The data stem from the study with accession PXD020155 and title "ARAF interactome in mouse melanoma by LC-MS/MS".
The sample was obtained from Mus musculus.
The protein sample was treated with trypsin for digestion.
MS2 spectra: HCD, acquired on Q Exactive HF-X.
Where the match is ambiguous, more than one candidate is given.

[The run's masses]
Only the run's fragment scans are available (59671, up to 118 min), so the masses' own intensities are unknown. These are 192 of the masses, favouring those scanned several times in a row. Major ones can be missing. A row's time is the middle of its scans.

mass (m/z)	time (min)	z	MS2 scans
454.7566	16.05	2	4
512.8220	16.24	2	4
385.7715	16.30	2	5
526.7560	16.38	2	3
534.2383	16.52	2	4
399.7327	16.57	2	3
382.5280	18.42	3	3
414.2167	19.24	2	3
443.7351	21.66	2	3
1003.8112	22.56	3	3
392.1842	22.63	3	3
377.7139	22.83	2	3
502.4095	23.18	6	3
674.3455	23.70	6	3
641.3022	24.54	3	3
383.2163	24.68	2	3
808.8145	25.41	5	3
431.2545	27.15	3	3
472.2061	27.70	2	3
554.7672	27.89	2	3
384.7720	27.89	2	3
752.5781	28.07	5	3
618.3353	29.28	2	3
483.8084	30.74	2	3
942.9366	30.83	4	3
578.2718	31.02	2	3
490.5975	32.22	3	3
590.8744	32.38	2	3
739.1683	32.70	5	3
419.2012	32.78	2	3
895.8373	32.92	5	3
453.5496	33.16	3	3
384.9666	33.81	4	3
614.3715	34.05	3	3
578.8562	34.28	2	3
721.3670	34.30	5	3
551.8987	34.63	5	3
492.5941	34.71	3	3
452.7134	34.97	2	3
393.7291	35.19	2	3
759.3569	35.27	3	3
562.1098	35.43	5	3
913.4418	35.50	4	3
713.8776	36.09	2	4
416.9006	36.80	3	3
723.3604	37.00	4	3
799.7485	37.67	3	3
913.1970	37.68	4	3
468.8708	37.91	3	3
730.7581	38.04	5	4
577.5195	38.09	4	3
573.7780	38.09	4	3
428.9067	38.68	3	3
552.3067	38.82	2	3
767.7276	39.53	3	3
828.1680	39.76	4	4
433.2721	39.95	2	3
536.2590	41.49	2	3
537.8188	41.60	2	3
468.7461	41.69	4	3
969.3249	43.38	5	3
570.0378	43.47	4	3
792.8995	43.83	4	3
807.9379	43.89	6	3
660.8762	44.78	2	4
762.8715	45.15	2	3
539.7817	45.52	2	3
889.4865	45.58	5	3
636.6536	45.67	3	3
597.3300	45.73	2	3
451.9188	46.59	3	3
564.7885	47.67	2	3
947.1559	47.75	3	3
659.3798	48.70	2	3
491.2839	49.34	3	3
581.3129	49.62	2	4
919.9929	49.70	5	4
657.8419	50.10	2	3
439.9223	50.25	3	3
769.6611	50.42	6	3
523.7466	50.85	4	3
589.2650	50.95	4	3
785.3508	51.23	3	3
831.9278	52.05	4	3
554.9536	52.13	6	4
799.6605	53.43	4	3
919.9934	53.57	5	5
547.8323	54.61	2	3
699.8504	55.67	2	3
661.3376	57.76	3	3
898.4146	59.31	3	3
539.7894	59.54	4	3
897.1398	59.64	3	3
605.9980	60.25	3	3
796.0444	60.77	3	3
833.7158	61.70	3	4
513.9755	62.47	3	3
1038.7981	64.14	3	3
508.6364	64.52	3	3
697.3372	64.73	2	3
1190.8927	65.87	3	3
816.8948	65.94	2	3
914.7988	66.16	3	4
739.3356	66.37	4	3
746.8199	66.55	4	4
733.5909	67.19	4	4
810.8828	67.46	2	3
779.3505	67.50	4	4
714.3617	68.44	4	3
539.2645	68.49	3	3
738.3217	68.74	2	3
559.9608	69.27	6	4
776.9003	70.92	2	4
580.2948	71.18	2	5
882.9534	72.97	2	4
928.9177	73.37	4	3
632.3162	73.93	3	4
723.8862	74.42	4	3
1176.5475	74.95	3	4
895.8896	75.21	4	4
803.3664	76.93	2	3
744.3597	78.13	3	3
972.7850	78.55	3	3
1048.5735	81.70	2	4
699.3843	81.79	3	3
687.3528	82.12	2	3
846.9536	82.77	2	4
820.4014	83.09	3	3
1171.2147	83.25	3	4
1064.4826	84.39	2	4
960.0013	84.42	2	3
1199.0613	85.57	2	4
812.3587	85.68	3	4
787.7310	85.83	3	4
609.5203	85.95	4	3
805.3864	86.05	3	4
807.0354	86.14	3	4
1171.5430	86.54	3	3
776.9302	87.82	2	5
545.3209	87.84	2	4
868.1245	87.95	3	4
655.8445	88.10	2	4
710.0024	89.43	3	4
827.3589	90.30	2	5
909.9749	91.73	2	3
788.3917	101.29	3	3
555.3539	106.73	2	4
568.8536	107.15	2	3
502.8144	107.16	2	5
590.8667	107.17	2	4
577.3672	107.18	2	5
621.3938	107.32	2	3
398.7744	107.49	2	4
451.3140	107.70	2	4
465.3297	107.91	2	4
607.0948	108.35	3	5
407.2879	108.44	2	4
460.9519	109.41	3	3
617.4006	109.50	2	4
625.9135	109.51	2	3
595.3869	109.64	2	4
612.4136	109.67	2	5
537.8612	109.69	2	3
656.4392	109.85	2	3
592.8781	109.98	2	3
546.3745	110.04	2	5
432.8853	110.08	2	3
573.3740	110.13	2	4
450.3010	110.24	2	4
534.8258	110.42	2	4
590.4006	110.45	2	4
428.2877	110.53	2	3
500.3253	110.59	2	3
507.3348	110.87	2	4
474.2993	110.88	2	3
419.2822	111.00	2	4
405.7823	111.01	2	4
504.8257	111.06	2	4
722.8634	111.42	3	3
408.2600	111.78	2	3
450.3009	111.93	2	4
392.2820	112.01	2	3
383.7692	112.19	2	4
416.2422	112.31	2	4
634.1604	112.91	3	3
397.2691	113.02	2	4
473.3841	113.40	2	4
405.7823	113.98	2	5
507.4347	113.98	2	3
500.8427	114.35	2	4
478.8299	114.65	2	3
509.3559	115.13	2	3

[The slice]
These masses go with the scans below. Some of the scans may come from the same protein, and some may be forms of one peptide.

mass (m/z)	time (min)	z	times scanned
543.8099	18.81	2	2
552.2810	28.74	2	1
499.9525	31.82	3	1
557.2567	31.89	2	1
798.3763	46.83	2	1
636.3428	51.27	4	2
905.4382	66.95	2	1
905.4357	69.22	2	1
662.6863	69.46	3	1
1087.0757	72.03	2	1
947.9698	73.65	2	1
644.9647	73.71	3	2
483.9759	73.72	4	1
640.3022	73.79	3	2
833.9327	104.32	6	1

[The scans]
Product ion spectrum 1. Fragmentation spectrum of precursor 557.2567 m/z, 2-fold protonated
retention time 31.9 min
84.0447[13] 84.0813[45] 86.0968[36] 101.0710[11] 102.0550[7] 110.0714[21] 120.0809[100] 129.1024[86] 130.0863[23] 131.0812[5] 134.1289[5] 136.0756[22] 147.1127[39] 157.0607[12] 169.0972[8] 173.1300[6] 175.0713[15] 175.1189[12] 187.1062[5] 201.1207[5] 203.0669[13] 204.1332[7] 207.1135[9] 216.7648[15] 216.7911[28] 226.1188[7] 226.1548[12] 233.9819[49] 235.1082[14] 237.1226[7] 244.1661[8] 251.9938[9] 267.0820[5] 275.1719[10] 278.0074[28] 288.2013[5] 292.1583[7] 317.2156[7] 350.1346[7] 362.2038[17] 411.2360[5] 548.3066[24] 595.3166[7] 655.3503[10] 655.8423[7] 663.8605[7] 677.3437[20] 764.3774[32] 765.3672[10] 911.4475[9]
Top hit: SDFSESVSGAK, 0.99
Protein: Roquin-2 (Rc3h2, P0C090)
Ion assignments:
imm F 120.0809
y1-H2O 129.1024
imm K-NH3 84.0813
y1 147.1127
y8 764.3774
y6 548.3066
y1-NH3 130.0863
y7 677.3437
y4 362.2038
a2 175.0713
b2 203.0669
imm E-H2O 84.0447
y3 275.1719
y9 911.4475
b3 350.1346
imm E 102.0550
y2-NH3 201.1207

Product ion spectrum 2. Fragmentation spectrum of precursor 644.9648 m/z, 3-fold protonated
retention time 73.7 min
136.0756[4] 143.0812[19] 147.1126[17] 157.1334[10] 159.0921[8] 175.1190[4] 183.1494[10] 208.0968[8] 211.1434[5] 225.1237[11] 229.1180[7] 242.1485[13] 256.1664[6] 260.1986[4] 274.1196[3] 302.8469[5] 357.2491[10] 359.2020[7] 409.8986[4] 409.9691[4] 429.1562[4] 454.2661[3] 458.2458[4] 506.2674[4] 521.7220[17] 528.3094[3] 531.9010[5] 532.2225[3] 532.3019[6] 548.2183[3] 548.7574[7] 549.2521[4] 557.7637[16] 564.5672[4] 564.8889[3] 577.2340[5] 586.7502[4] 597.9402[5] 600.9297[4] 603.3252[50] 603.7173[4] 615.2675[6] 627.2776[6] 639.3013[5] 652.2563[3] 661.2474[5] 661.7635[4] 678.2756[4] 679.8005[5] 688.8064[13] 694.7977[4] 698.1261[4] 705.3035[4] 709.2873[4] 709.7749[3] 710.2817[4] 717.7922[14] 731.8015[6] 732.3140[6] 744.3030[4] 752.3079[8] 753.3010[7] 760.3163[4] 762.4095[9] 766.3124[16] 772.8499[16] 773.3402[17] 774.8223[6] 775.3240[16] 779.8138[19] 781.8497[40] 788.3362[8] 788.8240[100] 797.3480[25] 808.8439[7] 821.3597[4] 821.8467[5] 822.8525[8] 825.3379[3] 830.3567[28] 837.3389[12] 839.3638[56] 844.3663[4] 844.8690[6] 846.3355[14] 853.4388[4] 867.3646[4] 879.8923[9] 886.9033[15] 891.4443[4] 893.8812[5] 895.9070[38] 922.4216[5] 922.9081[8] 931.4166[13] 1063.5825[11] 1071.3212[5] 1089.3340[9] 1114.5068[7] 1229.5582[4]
Top hit: unassigned

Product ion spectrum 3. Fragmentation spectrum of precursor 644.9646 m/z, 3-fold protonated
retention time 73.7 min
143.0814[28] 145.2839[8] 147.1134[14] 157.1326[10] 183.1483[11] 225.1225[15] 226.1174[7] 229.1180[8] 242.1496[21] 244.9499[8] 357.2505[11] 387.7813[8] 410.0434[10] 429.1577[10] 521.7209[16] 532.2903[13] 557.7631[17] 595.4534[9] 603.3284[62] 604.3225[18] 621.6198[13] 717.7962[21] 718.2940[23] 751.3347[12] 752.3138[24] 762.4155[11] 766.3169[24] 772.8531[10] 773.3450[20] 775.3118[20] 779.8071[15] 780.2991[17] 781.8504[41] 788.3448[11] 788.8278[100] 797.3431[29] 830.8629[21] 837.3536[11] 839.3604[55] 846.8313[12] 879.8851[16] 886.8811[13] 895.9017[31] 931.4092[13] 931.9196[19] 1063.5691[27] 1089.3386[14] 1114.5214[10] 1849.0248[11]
Top hit: AAIDWFDGKEFSGNPIK and a calcium ion in place of two protons (+37.947 Da), position not fixed by the fragments, 0.90
Protein: RNA-binding protein FUS (Fus, P56959)
Ion assignments:
b14²⁺ 788.8278
y14²⁺ 839.3604
y13²⁺ 781.8504
y15²⁺ 895.9017
b2 143.0814
y14-NH3²⁺ 830.8629
y13-NH3²⁺ 773.3450
y10²⁺ 557.7631
b14-NH3²⁺ 780.2991
b14-H2O²⁺ 779.8071
y1 147.1134
y16²⁺ 931.4092
y7 762.4155
b15²⁺ 837.3536
y3 357.2505
y10 1114.5214
y13-H2O²⁺ 772.8531
int ID 229.1180

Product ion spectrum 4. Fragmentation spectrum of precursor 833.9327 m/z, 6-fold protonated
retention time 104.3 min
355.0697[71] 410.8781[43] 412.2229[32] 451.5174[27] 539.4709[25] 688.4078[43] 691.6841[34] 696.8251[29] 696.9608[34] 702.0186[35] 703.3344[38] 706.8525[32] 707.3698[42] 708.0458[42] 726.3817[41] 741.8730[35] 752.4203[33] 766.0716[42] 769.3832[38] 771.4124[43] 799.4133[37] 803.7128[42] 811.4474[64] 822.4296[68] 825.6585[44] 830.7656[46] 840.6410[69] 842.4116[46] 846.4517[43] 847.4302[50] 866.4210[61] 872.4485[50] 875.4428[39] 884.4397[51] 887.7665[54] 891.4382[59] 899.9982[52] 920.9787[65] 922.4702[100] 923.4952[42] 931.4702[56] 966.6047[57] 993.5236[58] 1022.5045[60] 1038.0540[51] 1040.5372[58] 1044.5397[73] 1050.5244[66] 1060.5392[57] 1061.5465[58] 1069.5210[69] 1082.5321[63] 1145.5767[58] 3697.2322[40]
Top hit: no peptide assigned

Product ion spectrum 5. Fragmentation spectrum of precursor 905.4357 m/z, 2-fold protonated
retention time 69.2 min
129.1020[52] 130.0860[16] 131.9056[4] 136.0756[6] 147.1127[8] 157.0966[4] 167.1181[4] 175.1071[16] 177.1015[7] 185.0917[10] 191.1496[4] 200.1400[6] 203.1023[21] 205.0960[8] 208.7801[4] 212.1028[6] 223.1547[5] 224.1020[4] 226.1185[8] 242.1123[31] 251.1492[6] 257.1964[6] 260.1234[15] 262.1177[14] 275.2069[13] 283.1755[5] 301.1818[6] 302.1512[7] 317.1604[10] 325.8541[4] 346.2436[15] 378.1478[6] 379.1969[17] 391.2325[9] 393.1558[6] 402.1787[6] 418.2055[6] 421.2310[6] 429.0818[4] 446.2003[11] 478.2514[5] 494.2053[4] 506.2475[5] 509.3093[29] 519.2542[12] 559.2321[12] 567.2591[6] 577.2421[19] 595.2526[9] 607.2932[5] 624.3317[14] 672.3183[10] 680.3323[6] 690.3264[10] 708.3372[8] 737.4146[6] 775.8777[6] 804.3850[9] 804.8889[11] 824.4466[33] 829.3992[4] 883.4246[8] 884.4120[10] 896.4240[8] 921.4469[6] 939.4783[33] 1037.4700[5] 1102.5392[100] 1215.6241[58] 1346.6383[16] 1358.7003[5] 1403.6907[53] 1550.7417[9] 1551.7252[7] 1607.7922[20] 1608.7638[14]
Top hit: TTGFGMIYDSLDYAKK, 0.99
Protein: Small ribosomal subunit protein eS24 (Rps24, P62849)
Ion assignments:
y9 1102.5392
y10 1215.6241
y12 1403.6907
y1-H2O 129.1020
y7 824.4466
y8 939.4783
b3-H2O 242.1123
y4 509.3093
b2 203.1023
y14 1607.7922
b6-H2O 577.2421
a2 175.1071
y1-NH3 130.0860
b3 260.1234
y3 346.2436
y5 624.3317
int GFG 262.1177
y2 275.2069
y14²⁺ isotope 804.8889
b5-H2O 446.2003
b2-H2O 185.0917
b7-H2O 690.3264
y14²⁺ 804.3850
y13 1550.7417
b6 595.2526
y1 147.1127
int GF 205.0960
parent-H2O²⁺ 896.4240
b7 708.3372
int GMI 302.1512
int GF-CO 177.1015
int GFGM 393.1558
a6 567.2591
int AK 200.1400
y6 737.4146
y2-H2O 257.1964
y13²⁺ 775.8777
imm Y 136.0756

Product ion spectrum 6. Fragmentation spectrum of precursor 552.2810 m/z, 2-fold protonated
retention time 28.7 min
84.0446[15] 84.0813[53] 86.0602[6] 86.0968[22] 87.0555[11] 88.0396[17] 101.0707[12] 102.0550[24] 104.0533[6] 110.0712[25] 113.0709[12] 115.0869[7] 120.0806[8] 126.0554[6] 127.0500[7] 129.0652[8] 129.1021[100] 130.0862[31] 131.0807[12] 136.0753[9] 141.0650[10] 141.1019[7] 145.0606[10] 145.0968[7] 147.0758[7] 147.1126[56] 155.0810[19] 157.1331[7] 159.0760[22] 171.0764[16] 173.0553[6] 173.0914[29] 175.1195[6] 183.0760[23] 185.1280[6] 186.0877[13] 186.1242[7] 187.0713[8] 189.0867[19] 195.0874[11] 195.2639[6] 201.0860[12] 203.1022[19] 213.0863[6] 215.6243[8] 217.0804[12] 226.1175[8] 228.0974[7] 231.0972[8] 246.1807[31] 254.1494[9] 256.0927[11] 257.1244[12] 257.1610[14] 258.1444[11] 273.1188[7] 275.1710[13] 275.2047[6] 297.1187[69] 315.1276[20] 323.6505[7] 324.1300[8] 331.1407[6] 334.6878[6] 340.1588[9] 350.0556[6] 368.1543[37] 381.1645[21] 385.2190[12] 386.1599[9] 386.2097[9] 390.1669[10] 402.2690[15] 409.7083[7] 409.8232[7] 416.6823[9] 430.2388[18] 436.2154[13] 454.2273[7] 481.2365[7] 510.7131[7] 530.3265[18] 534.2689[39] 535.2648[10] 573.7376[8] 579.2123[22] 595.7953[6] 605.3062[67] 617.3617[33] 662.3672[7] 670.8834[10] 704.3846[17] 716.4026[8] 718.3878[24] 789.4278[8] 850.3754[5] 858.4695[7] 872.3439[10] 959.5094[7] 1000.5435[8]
Top hit: EANALAMQQK, 0.99
Protein: Roquin-2 (Rc3h2, P0C090)
Ion assignments:
y1-H2O 129.1021
b3-H2O 297.1187
y5 605.3062
y1 147.1126
imm K-NH3 84.0813
y4 534.2689
b4-H2O 368.1543
y1-NH3 130.0862
a2 173.0914
y6 718.3878
a1 102.0550
b2-H2O 183.0760
imm L/I 86.0968
b3 315.1276
imm E-H2O 84.0446
y2-H2O 257.1610
y2 275.1710
imm Q 101.0707
int ANA 257.1244
b2 201.0860
y3-H2O 385.2190
imm N 87.0555
y2-NH3 258.1444
y7 789.4278
b5-H2O 481.2365
imm M 104.0533
int AMQ 331.1407

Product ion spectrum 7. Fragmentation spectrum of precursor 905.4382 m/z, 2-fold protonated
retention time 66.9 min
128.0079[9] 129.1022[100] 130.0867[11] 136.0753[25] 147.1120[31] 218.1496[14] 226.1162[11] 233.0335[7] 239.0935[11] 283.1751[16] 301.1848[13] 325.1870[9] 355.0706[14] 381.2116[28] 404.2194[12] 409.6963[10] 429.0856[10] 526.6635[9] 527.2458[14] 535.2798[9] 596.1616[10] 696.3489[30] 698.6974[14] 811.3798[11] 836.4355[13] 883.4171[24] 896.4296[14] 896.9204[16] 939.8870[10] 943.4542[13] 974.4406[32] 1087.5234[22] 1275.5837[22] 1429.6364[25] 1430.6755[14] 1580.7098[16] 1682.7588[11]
Top hit: KTTGFGMIYDSLDYAK, 0.99
Protein: Small ribosomal subunit protein eS24 (Rps24, P62849)
Ion assignments:
y1-H2O 129.1022
y8 974.4406
y1 147.1120
y6 696.3489
y3 381.2116
imm Y 136.0753
y9 1087.5234
y11 1275.5837
y14 1580.7098
parent-NH3²⁺ 896.9204
parent-H2O²⁺ 896.4296
y2 218.1496
b8 836.4355
y1-NH3 130.0867
y7 811.3798
b5 535.2798

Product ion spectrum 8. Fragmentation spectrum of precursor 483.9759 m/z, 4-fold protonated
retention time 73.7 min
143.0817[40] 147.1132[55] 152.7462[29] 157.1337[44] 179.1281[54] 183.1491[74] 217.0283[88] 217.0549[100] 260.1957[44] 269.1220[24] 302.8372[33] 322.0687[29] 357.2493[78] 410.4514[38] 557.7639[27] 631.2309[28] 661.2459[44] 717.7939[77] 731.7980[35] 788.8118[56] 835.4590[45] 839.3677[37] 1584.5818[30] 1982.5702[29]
Top hit: AAIDWFDGKEFSGNPIK and a calcium ion in place of two protons (+37.947 Da), position not fixed by the fragments, 0.40; anything else, 0.60
Protein: RNA-binding protein FUS (Fus, P56959), if the peptide is right
Ion assignments:
y3 357.2493
b14²⁺ 788.8118
y1 147.1132
y3²⁺ 179.1281
y2 260.1957
b2 143.0817
y14²⁺ 839.3677
b13²⁺ 731.7980
y10²⁺ 557.7639
int GNP 269.1220

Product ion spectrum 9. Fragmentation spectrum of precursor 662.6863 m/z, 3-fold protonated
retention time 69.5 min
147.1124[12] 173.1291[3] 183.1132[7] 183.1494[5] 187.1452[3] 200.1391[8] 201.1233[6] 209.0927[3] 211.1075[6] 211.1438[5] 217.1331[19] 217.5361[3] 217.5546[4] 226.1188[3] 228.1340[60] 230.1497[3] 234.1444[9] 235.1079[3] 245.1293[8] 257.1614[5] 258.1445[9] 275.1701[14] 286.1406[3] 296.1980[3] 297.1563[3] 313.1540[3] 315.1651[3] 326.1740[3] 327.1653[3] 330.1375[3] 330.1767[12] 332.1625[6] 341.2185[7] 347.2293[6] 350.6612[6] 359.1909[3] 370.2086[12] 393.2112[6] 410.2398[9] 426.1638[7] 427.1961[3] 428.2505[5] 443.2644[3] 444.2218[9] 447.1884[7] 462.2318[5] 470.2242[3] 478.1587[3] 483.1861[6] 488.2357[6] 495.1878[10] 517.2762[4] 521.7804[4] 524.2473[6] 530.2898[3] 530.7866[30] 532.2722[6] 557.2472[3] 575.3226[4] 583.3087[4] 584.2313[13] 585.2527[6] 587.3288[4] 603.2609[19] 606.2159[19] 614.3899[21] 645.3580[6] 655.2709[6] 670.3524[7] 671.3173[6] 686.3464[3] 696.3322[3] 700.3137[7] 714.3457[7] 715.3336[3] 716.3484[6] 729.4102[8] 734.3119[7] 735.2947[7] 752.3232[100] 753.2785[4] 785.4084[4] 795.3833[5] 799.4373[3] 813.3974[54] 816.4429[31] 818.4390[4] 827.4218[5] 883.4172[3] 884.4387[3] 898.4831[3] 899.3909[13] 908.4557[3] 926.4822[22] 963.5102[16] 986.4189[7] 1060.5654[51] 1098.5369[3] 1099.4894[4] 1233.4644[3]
Top hit: TKEEDPIIPFSDGPIISK, 0.99
Protein: Roquin-2 (Rc3h2, P0C090)
Ion assignments:
b7 813.3974
y10 1060.5654
y8 816.4429
y10²⁺ 530.7866
b8 926.4822
y6 614.3899
b5 603.2609
y9 963.5102
y1 147.1124
y2 234.1444
y7 729.4102
int PFSD 447.1884
b6 700.3137
b5-H2O 585.2527
b6²⁺ 350.6612
b4 488.2357
y3 347.2293
int PFS 332.1625
b7-H2O 795.3833
y10-H2O²⁺ 521.7804
y11²⁺ 587.3288
b2 230.1497
a8 898.4831
b3 359.1909
b4-H2O 470.2242

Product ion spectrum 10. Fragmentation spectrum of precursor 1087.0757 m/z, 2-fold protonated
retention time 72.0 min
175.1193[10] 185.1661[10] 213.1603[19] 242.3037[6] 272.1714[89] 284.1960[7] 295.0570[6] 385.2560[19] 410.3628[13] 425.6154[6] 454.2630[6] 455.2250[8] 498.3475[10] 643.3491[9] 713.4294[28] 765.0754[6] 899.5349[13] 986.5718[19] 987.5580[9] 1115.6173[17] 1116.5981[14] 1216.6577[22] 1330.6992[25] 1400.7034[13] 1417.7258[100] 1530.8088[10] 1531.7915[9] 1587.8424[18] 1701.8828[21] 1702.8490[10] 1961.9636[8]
Top hit: IVASTNGISNTESSVSQLIPR, 0.99
Protein: Roquin-2 (Rc3h2, P0C090)
Ion assignments:
y13 1417.7258
y2 272.1714
y6 713.4294
y12 1330.6992
y11 1216.6577
y16 1701.8828
b2 213.1603
y3 385.2560
y9 986.5718
y15 1587.8424
y10 1115.6173
y13-NH3 1400.7034
y8 899.5349
y4 498.3475
y1 175.1193
a2 185.1661
y14 1530.8088
b7 643.3491
b3 284.1960
b5-H2O 454.2630

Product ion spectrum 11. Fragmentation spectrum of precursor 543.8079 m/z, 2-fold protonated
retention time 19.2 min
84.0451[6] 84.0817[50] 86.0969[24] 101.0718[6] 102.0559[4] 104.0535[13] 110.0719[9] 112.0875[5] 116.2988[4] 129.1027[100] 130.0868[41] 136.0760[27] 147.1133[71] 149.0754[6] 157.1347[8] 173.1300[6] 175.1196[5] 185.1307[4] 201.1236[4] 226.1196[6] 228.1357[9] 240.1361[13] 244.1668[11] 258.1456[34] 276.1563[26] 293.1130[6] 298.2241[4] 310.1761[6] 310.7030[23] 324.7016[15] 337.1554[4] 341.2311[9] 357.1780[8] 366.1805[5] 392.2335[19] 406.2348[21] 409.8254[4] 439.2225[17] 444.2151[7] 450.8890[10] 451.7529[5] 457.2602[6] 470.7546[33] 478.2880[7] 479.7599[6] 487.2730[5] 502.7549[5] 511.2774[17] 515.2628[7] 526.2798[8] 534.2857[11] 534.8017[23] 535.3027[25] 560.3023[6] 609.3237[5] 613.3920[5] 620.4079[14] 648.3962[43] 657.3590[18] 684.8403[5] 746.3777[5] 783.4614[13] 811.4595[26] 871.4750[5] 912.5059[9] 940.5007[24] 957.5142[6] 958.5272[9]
Top hit: LARHGLYEK, 0.99
Protein: Small ribosomal subunit protein eS24 (Rps24, P62849)
Ion assignments:
y1-H2O 129.1027
y1 147.1133
imm K-NH3 84.0817
b6 648.3962
y1-NH3 130.0868
y2-H2O 258.1456
b8²⁺ 470.7546
imm Y 136.0760
y2 276.1563
b7 811.4595
b5 535.3027
b8 940.5007
imm L/I 86.0969
parent-H2O²⁺ 534.8017
b7²⁺ 406.2348
y3 439.2225
b6²⁺ 324.7016
a7 783.4614
y4-H2O 534.2857
a8 912.5059
b3 341.2311
imm H 110.0719
a2 157.1347
b4 478.2880
imm E-H2O 84.0451
int YE 293.1130
y6 746.3777
y8²⁺ 487.2730
y7²⁺ 451.7529
y5 609.3237
imm R-NH3 112.0875
imm E 102.0559
b2 185.1307

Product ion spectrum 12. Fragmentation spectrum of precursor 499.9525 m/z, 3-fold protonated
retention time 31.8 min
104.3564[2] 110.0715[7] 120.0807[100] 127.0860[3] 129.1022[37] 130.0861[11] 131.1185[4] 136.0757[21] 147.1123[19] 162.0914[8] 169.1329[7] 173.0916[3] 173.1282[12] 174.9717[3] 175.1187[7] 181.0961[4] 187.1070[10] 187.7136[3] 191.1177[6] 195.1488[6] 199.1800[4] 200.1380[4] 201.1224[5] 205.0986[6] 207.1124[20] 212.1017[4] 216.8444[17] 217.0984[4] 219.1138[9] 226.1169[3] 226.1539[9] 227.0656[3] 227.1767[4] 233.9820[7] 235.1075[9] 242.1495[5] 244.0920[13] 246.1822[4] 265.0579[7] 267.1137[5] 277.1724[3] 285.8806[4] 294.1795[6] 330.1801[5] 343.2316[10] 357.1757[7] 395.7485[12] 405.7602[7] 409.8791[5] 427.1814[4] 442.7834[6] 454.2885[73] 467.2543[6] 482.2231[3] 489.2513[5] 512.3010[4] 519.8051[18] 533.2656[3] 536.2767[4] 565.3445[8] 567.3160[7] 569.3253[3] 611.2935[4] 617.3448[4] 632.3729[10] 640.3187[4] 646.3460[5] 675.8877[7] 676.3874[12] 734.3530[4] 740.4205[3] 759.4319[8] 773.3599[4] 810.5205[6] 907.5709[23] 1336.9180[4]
Top hit: FSLQDPPNKKPKV, 0.99
Protein: UDP-glucose 6-dehydrogenase (Ugdh, O70475)
Ion assignments:
imm F 120.0807
y8²⁺ 454.2885
y8 907.5709
a2 207.1124
y11²⁺ 632.3729
y3 343.2316
b2 235.1075
int PPNKK 565.3445
int LQD 357.1757
y10-NH3²⁺ 567.3160
y7²⁺ 405.7602
y12²⁺ 675.8877
y7 810.5205
b3-H2O 330.1801
y2 246.1822
b2-H2O 217.0984

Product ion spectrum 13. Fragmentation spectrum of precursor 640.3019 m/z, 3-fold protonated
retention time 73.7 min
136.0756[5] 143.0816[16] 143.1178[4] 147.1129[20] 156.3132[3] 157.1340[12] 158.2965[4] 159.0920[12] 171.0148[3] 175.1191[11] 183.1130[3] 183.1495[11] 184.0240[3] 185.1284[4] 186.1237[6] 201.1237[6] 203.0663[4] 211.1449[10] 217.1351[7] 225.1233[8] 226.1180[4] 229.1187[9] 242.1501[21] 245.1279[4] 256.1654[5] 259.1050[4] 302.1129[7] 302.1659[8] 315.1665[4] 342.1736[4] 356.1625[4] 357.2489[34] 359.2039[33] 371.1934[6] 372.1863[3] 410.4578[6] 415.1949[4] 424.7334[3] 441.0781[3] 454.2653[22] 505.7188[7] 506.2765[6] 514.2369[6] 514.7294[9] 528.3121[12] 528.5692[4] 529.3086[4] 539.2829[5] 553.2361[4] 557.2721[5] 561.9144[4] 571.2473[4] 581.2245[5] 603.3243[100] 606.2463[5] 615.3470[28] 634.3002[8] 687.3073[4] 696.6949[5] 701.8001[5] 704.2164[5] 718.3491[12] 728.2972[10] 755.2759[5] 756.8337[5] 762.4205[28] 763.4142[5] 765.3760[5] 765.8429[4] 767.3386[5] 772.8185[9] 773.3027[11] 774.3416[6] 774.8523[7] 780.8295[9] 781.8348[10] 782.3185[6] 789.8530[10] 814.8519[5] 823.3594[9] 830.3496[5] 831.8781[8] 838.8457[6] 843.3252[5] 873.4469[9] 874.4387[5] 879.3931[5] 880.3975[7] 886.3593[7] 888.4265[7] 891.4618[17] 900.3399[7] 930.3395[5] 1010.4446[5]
Compared with scan 3, the neutral mass is about 13.99 Da lighter. Recurring here: scan 3's b2, y1, y3 and y7. Shifted by that mass, divided by the ion's charge: scan 3's b14²⁺ to 781.8348, b15²⁺ to 830.3496, y13²⁺ to 774.8523.
Top hit: AAIDWFDGKEFSGNPIK with an aluminium ion in place of three protons (+23.958 Da) (unlocalised), 0.90
Protein: RNA-binding protein FUS (Fus, P56959)
Ion assignments:
y3 357.2489
y6 615.3470
y7 762.4205
y4-NH3 454.2653
y1 147.1129
y8 891.4618
b2 143.0816
y5 528.3121
imm W 159.0920
b14-NH3²⁺ 773.3027
b14²⁺ 781.8348
b14-H2O²⁺ 772.8185
y14-H2O²⁺ 823.3594
b9²⁺ 514.7294
y8-H2O 873.4469
parent-H2O³⁺ 634.3002
b8 900.3399
y13²⁺ 774.8523
y15-NH3²⁺ 880.3975
b9-H2O²⁺ 505.7188
b4 371.1934
b7 843.3252
y8-NH3 874.4387
b9-H2O 1010.4446
b15²⁺ 830.3496
b3 256.1654
b5 557.2721
int IDW 415.1949
y13-H2O²⁺ 765.8429
int SGN 259.1050
int GKE 315.1665

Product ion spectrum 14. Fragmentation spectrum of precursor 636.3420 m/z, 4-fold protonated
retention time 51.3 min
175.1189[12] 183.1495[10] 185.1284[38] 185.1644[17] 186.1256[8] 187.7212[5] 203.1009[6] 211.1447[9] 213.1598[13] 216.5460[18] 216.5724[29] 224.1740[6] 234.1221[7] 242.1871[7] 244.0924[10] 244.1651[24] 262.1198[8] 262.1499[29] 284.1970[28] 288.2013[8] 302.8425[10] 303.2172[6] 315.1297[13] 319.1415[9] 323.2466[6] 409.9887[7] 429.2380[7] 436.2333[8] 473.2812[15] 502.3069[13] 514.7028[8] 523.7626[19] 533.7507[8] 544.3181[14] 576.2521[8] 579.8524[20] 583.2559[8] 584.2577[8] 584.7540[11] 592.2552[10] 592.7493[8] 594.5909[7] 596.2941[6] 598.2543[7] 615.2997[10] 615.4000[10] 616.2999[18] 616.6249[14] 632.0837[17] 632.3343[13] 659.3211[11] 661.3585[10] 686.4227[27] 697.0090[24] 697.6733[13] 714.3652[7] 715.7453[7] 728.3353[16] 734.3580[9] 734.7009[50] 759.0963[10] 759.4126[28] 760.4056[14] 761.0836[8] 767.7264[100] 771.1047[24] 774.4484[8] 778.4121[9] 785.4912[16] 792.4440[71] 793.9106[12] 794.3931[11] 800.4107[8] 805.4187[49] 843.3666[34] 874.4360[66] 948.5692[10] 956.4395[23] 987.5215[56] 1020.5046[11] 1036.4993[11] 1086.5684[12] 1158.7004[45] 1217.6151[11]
Top hit: unknown

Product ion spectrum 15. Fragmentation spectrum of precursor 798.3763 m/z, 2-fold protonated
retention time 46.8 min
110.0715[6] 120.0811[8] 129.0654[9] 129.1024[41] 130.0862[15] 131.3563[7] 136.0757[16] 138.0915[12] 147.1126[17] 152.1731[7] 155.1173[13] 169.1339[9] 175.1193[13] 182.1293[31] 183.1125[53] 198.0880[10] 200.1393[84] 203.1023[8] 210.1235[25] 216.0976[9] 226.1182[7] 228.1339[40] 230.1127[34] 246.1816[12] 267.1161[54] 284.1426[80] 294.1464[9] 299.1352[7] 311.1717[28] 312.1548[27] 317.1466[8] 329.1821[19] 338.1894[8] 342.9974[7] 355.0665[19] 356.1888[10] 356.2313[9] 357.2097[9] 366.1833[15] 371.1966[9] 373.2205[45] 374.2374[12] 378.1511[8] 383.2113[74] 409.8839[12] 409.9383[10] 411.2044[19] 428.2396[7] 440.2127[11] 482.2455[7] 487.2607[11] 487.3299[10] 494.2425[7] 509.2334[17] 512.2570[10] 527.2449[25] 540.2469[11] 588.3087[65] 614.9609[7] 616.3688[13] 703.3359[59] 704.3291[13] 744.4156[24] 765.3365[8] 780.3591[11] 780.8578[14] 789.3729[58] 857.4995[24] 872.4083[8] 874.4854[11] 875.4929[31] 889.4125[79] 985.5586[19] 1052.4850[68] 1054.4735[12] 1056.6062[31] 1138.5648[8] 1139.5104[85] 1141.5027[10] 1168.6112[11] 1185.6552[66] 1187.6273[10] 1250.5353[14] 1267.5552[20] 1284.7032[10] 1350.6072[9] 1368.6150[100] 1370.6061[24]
Top hit: QVTQSYWDTNPTR, 0.99
Protein: Thrombospondin-1 (Thbs1, P35441)
Ion assignments:
y11 1368.6150
y9 1139.5104
a2 200.1393
y7 889.4125
y8 1052.4850
y5 588.3087
y6 703.3359
parent-H2O²⁺ 789.3729
y3 373.2205
b2 228.1339
int TQ 230.1127
b3-H2O 311.1717
b3-NH3 312.1548
b2-H2O 210.1235
b5-NH3 527.2449
y10 1267.5552
b3 329.1821
imm Y 136.0757
y10-NH3 1250.5353
y1 175.1193
y4 487.2607
b4-NH3 440.2127
int QS-H2O 198.0880
y3-NH3 356.1888
int QS 216.0976
y11-H2O 1350.6072
int TQS 317.1466
int TQS-H2O 299.1352

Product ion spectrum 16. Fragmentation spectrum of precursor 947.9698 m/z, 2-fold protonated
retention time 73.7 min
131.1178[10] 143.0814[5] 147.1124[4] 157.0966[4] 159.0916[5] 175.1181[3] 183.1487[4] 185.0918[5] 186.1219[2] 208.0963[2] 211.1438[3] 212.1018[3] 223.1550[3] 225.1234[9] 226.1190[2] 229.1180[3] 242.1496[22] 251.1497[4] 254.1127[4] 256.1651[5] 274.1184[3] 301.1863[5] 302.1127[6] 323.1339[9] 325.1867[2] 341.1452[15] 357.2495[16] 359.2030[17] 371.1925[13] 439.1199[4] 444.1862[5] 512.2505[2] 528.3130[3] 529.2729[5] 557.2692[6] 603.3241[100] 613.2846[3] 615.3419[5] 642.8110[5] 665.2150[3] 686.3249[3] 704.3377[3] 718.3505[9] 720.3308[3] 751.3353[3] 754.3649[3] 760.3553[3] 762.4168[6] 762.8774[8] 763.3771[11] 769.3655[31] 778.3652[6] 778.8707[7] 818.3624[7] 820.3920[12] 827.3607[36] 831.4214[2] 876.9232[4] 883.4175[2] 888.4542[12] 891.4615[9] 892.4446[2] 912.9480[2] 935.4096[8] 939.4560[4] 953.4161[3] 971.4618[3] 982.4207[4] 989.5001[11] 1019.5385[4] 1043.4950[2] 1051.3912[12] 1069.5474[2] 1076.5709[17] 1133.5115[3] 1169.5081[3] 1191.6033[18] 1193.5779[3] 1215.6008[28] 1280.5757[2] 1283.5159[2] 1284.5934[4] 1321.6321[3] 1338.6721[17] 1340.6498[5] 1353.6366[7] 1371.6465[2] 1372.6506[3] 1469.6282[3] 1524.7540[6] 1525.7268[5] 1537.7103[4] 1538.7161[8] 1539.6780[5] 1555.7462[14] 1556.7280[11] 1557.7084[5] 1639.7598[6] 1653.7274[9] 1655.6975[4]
Compared with scan 13, this peptide measures about 23.96 Da lighter. Shared peaks include scan 13's b4, b5, y1, y3, y5, y6, y7 and y8. Moved by the same mass, divided by the ion's charge: scan 13's b15²⁺ to 818.3624, y13²⁺ to 762.8774.
Top hit: AAIDWFDGKEFSGNPIK, 0.99
Protein: RNA-binding protein FUS (Fus, P56959)
Ion assignments:
y11 1191.6033
y10 1076.5709
y12 1338.6721
y3 357.2495
b4 371.1925
y14²⁺ 820.3920
y13²⁺ isotope 763.3771
y8 891.4615
b14 1538.7161
y13²⁺ 762.8774
b15²⁺ 818.3624
b5 557.2692
y7 762.4168
y13 1524.7540
y14 1639.7598
y6 615.3419
imm W 159.0916
b2 143.0814
a5 529.2729
b3 256.1651
y1 147.1124
y15²⁺ 876.9232
parent-NH3²⁺ 939.4560
y9 1019.5385
y5 528.3130
b6 704.3377
y12-NH3 1321.6321
b10 1133.5115
b6-H2O 686.3249
y13-NH3²⁺ 754.3649
b11 1280.5757
int NPI 325.1867

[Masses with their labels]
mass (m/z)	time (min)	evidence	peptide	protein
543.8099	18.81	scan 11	LARHGLYEK	Rps24
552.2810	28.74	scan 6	EANALAMQQK	Rc3h2
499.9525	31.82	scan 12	FSLQDPPNKKPKV	Ugdh
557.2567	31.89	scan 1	SDFSESVSGAK	Rc3h2
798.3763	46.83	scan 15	QVTQSYWDTNPTR	Thbs1
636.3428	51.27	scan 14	not assigned	-
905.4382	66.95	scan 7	KTTGFGMIYDSLDYAK	Rps24
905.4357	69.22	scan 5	TTGFGMIYDSLDYAKK	Rps24
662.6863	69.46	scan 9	TKEEDPIIPFSDGPIISK	Rc3h2
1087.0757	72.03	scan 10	IVASTNGISNTESSVSQLIPR	Rc3h2
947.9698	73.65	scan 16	AAIDWFDGKEFSGNPIK	Fus
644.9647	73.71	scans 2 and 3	AAIDWFDGKEFSGNPIK and a calcium ion in place of two protons (+37.947 Da), position not fixed by the fragments	Fus
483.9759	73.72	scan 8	AAIDWFDGKEFSGNPIK with a calcium ion in place of two protons (+37.947 Da); the site is not settled (only a guess)	Fus, if the peptide is right
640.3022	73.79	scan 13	AAIDWFDGKEFSGNPIK + an aluminium ion in place of three protons (+23.958 Da) (site open)	Fus
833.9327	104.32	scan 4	not assigned	-

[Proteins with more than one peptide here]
- Scans 1, 6, 9 and 10: 4 peptides of Roquin-2 (Rc3h2, P0C090). These scans cover residues 489-509, 815-825, 885-902 and 1003-1012 of its 1187 residues.
- Scans 5, 7 and 11: 3 peptides of Small ribosomal subunit protein eS24 (Rps24, P62849). These scans cover residues 68-84 and 91-99 of its 133 residues.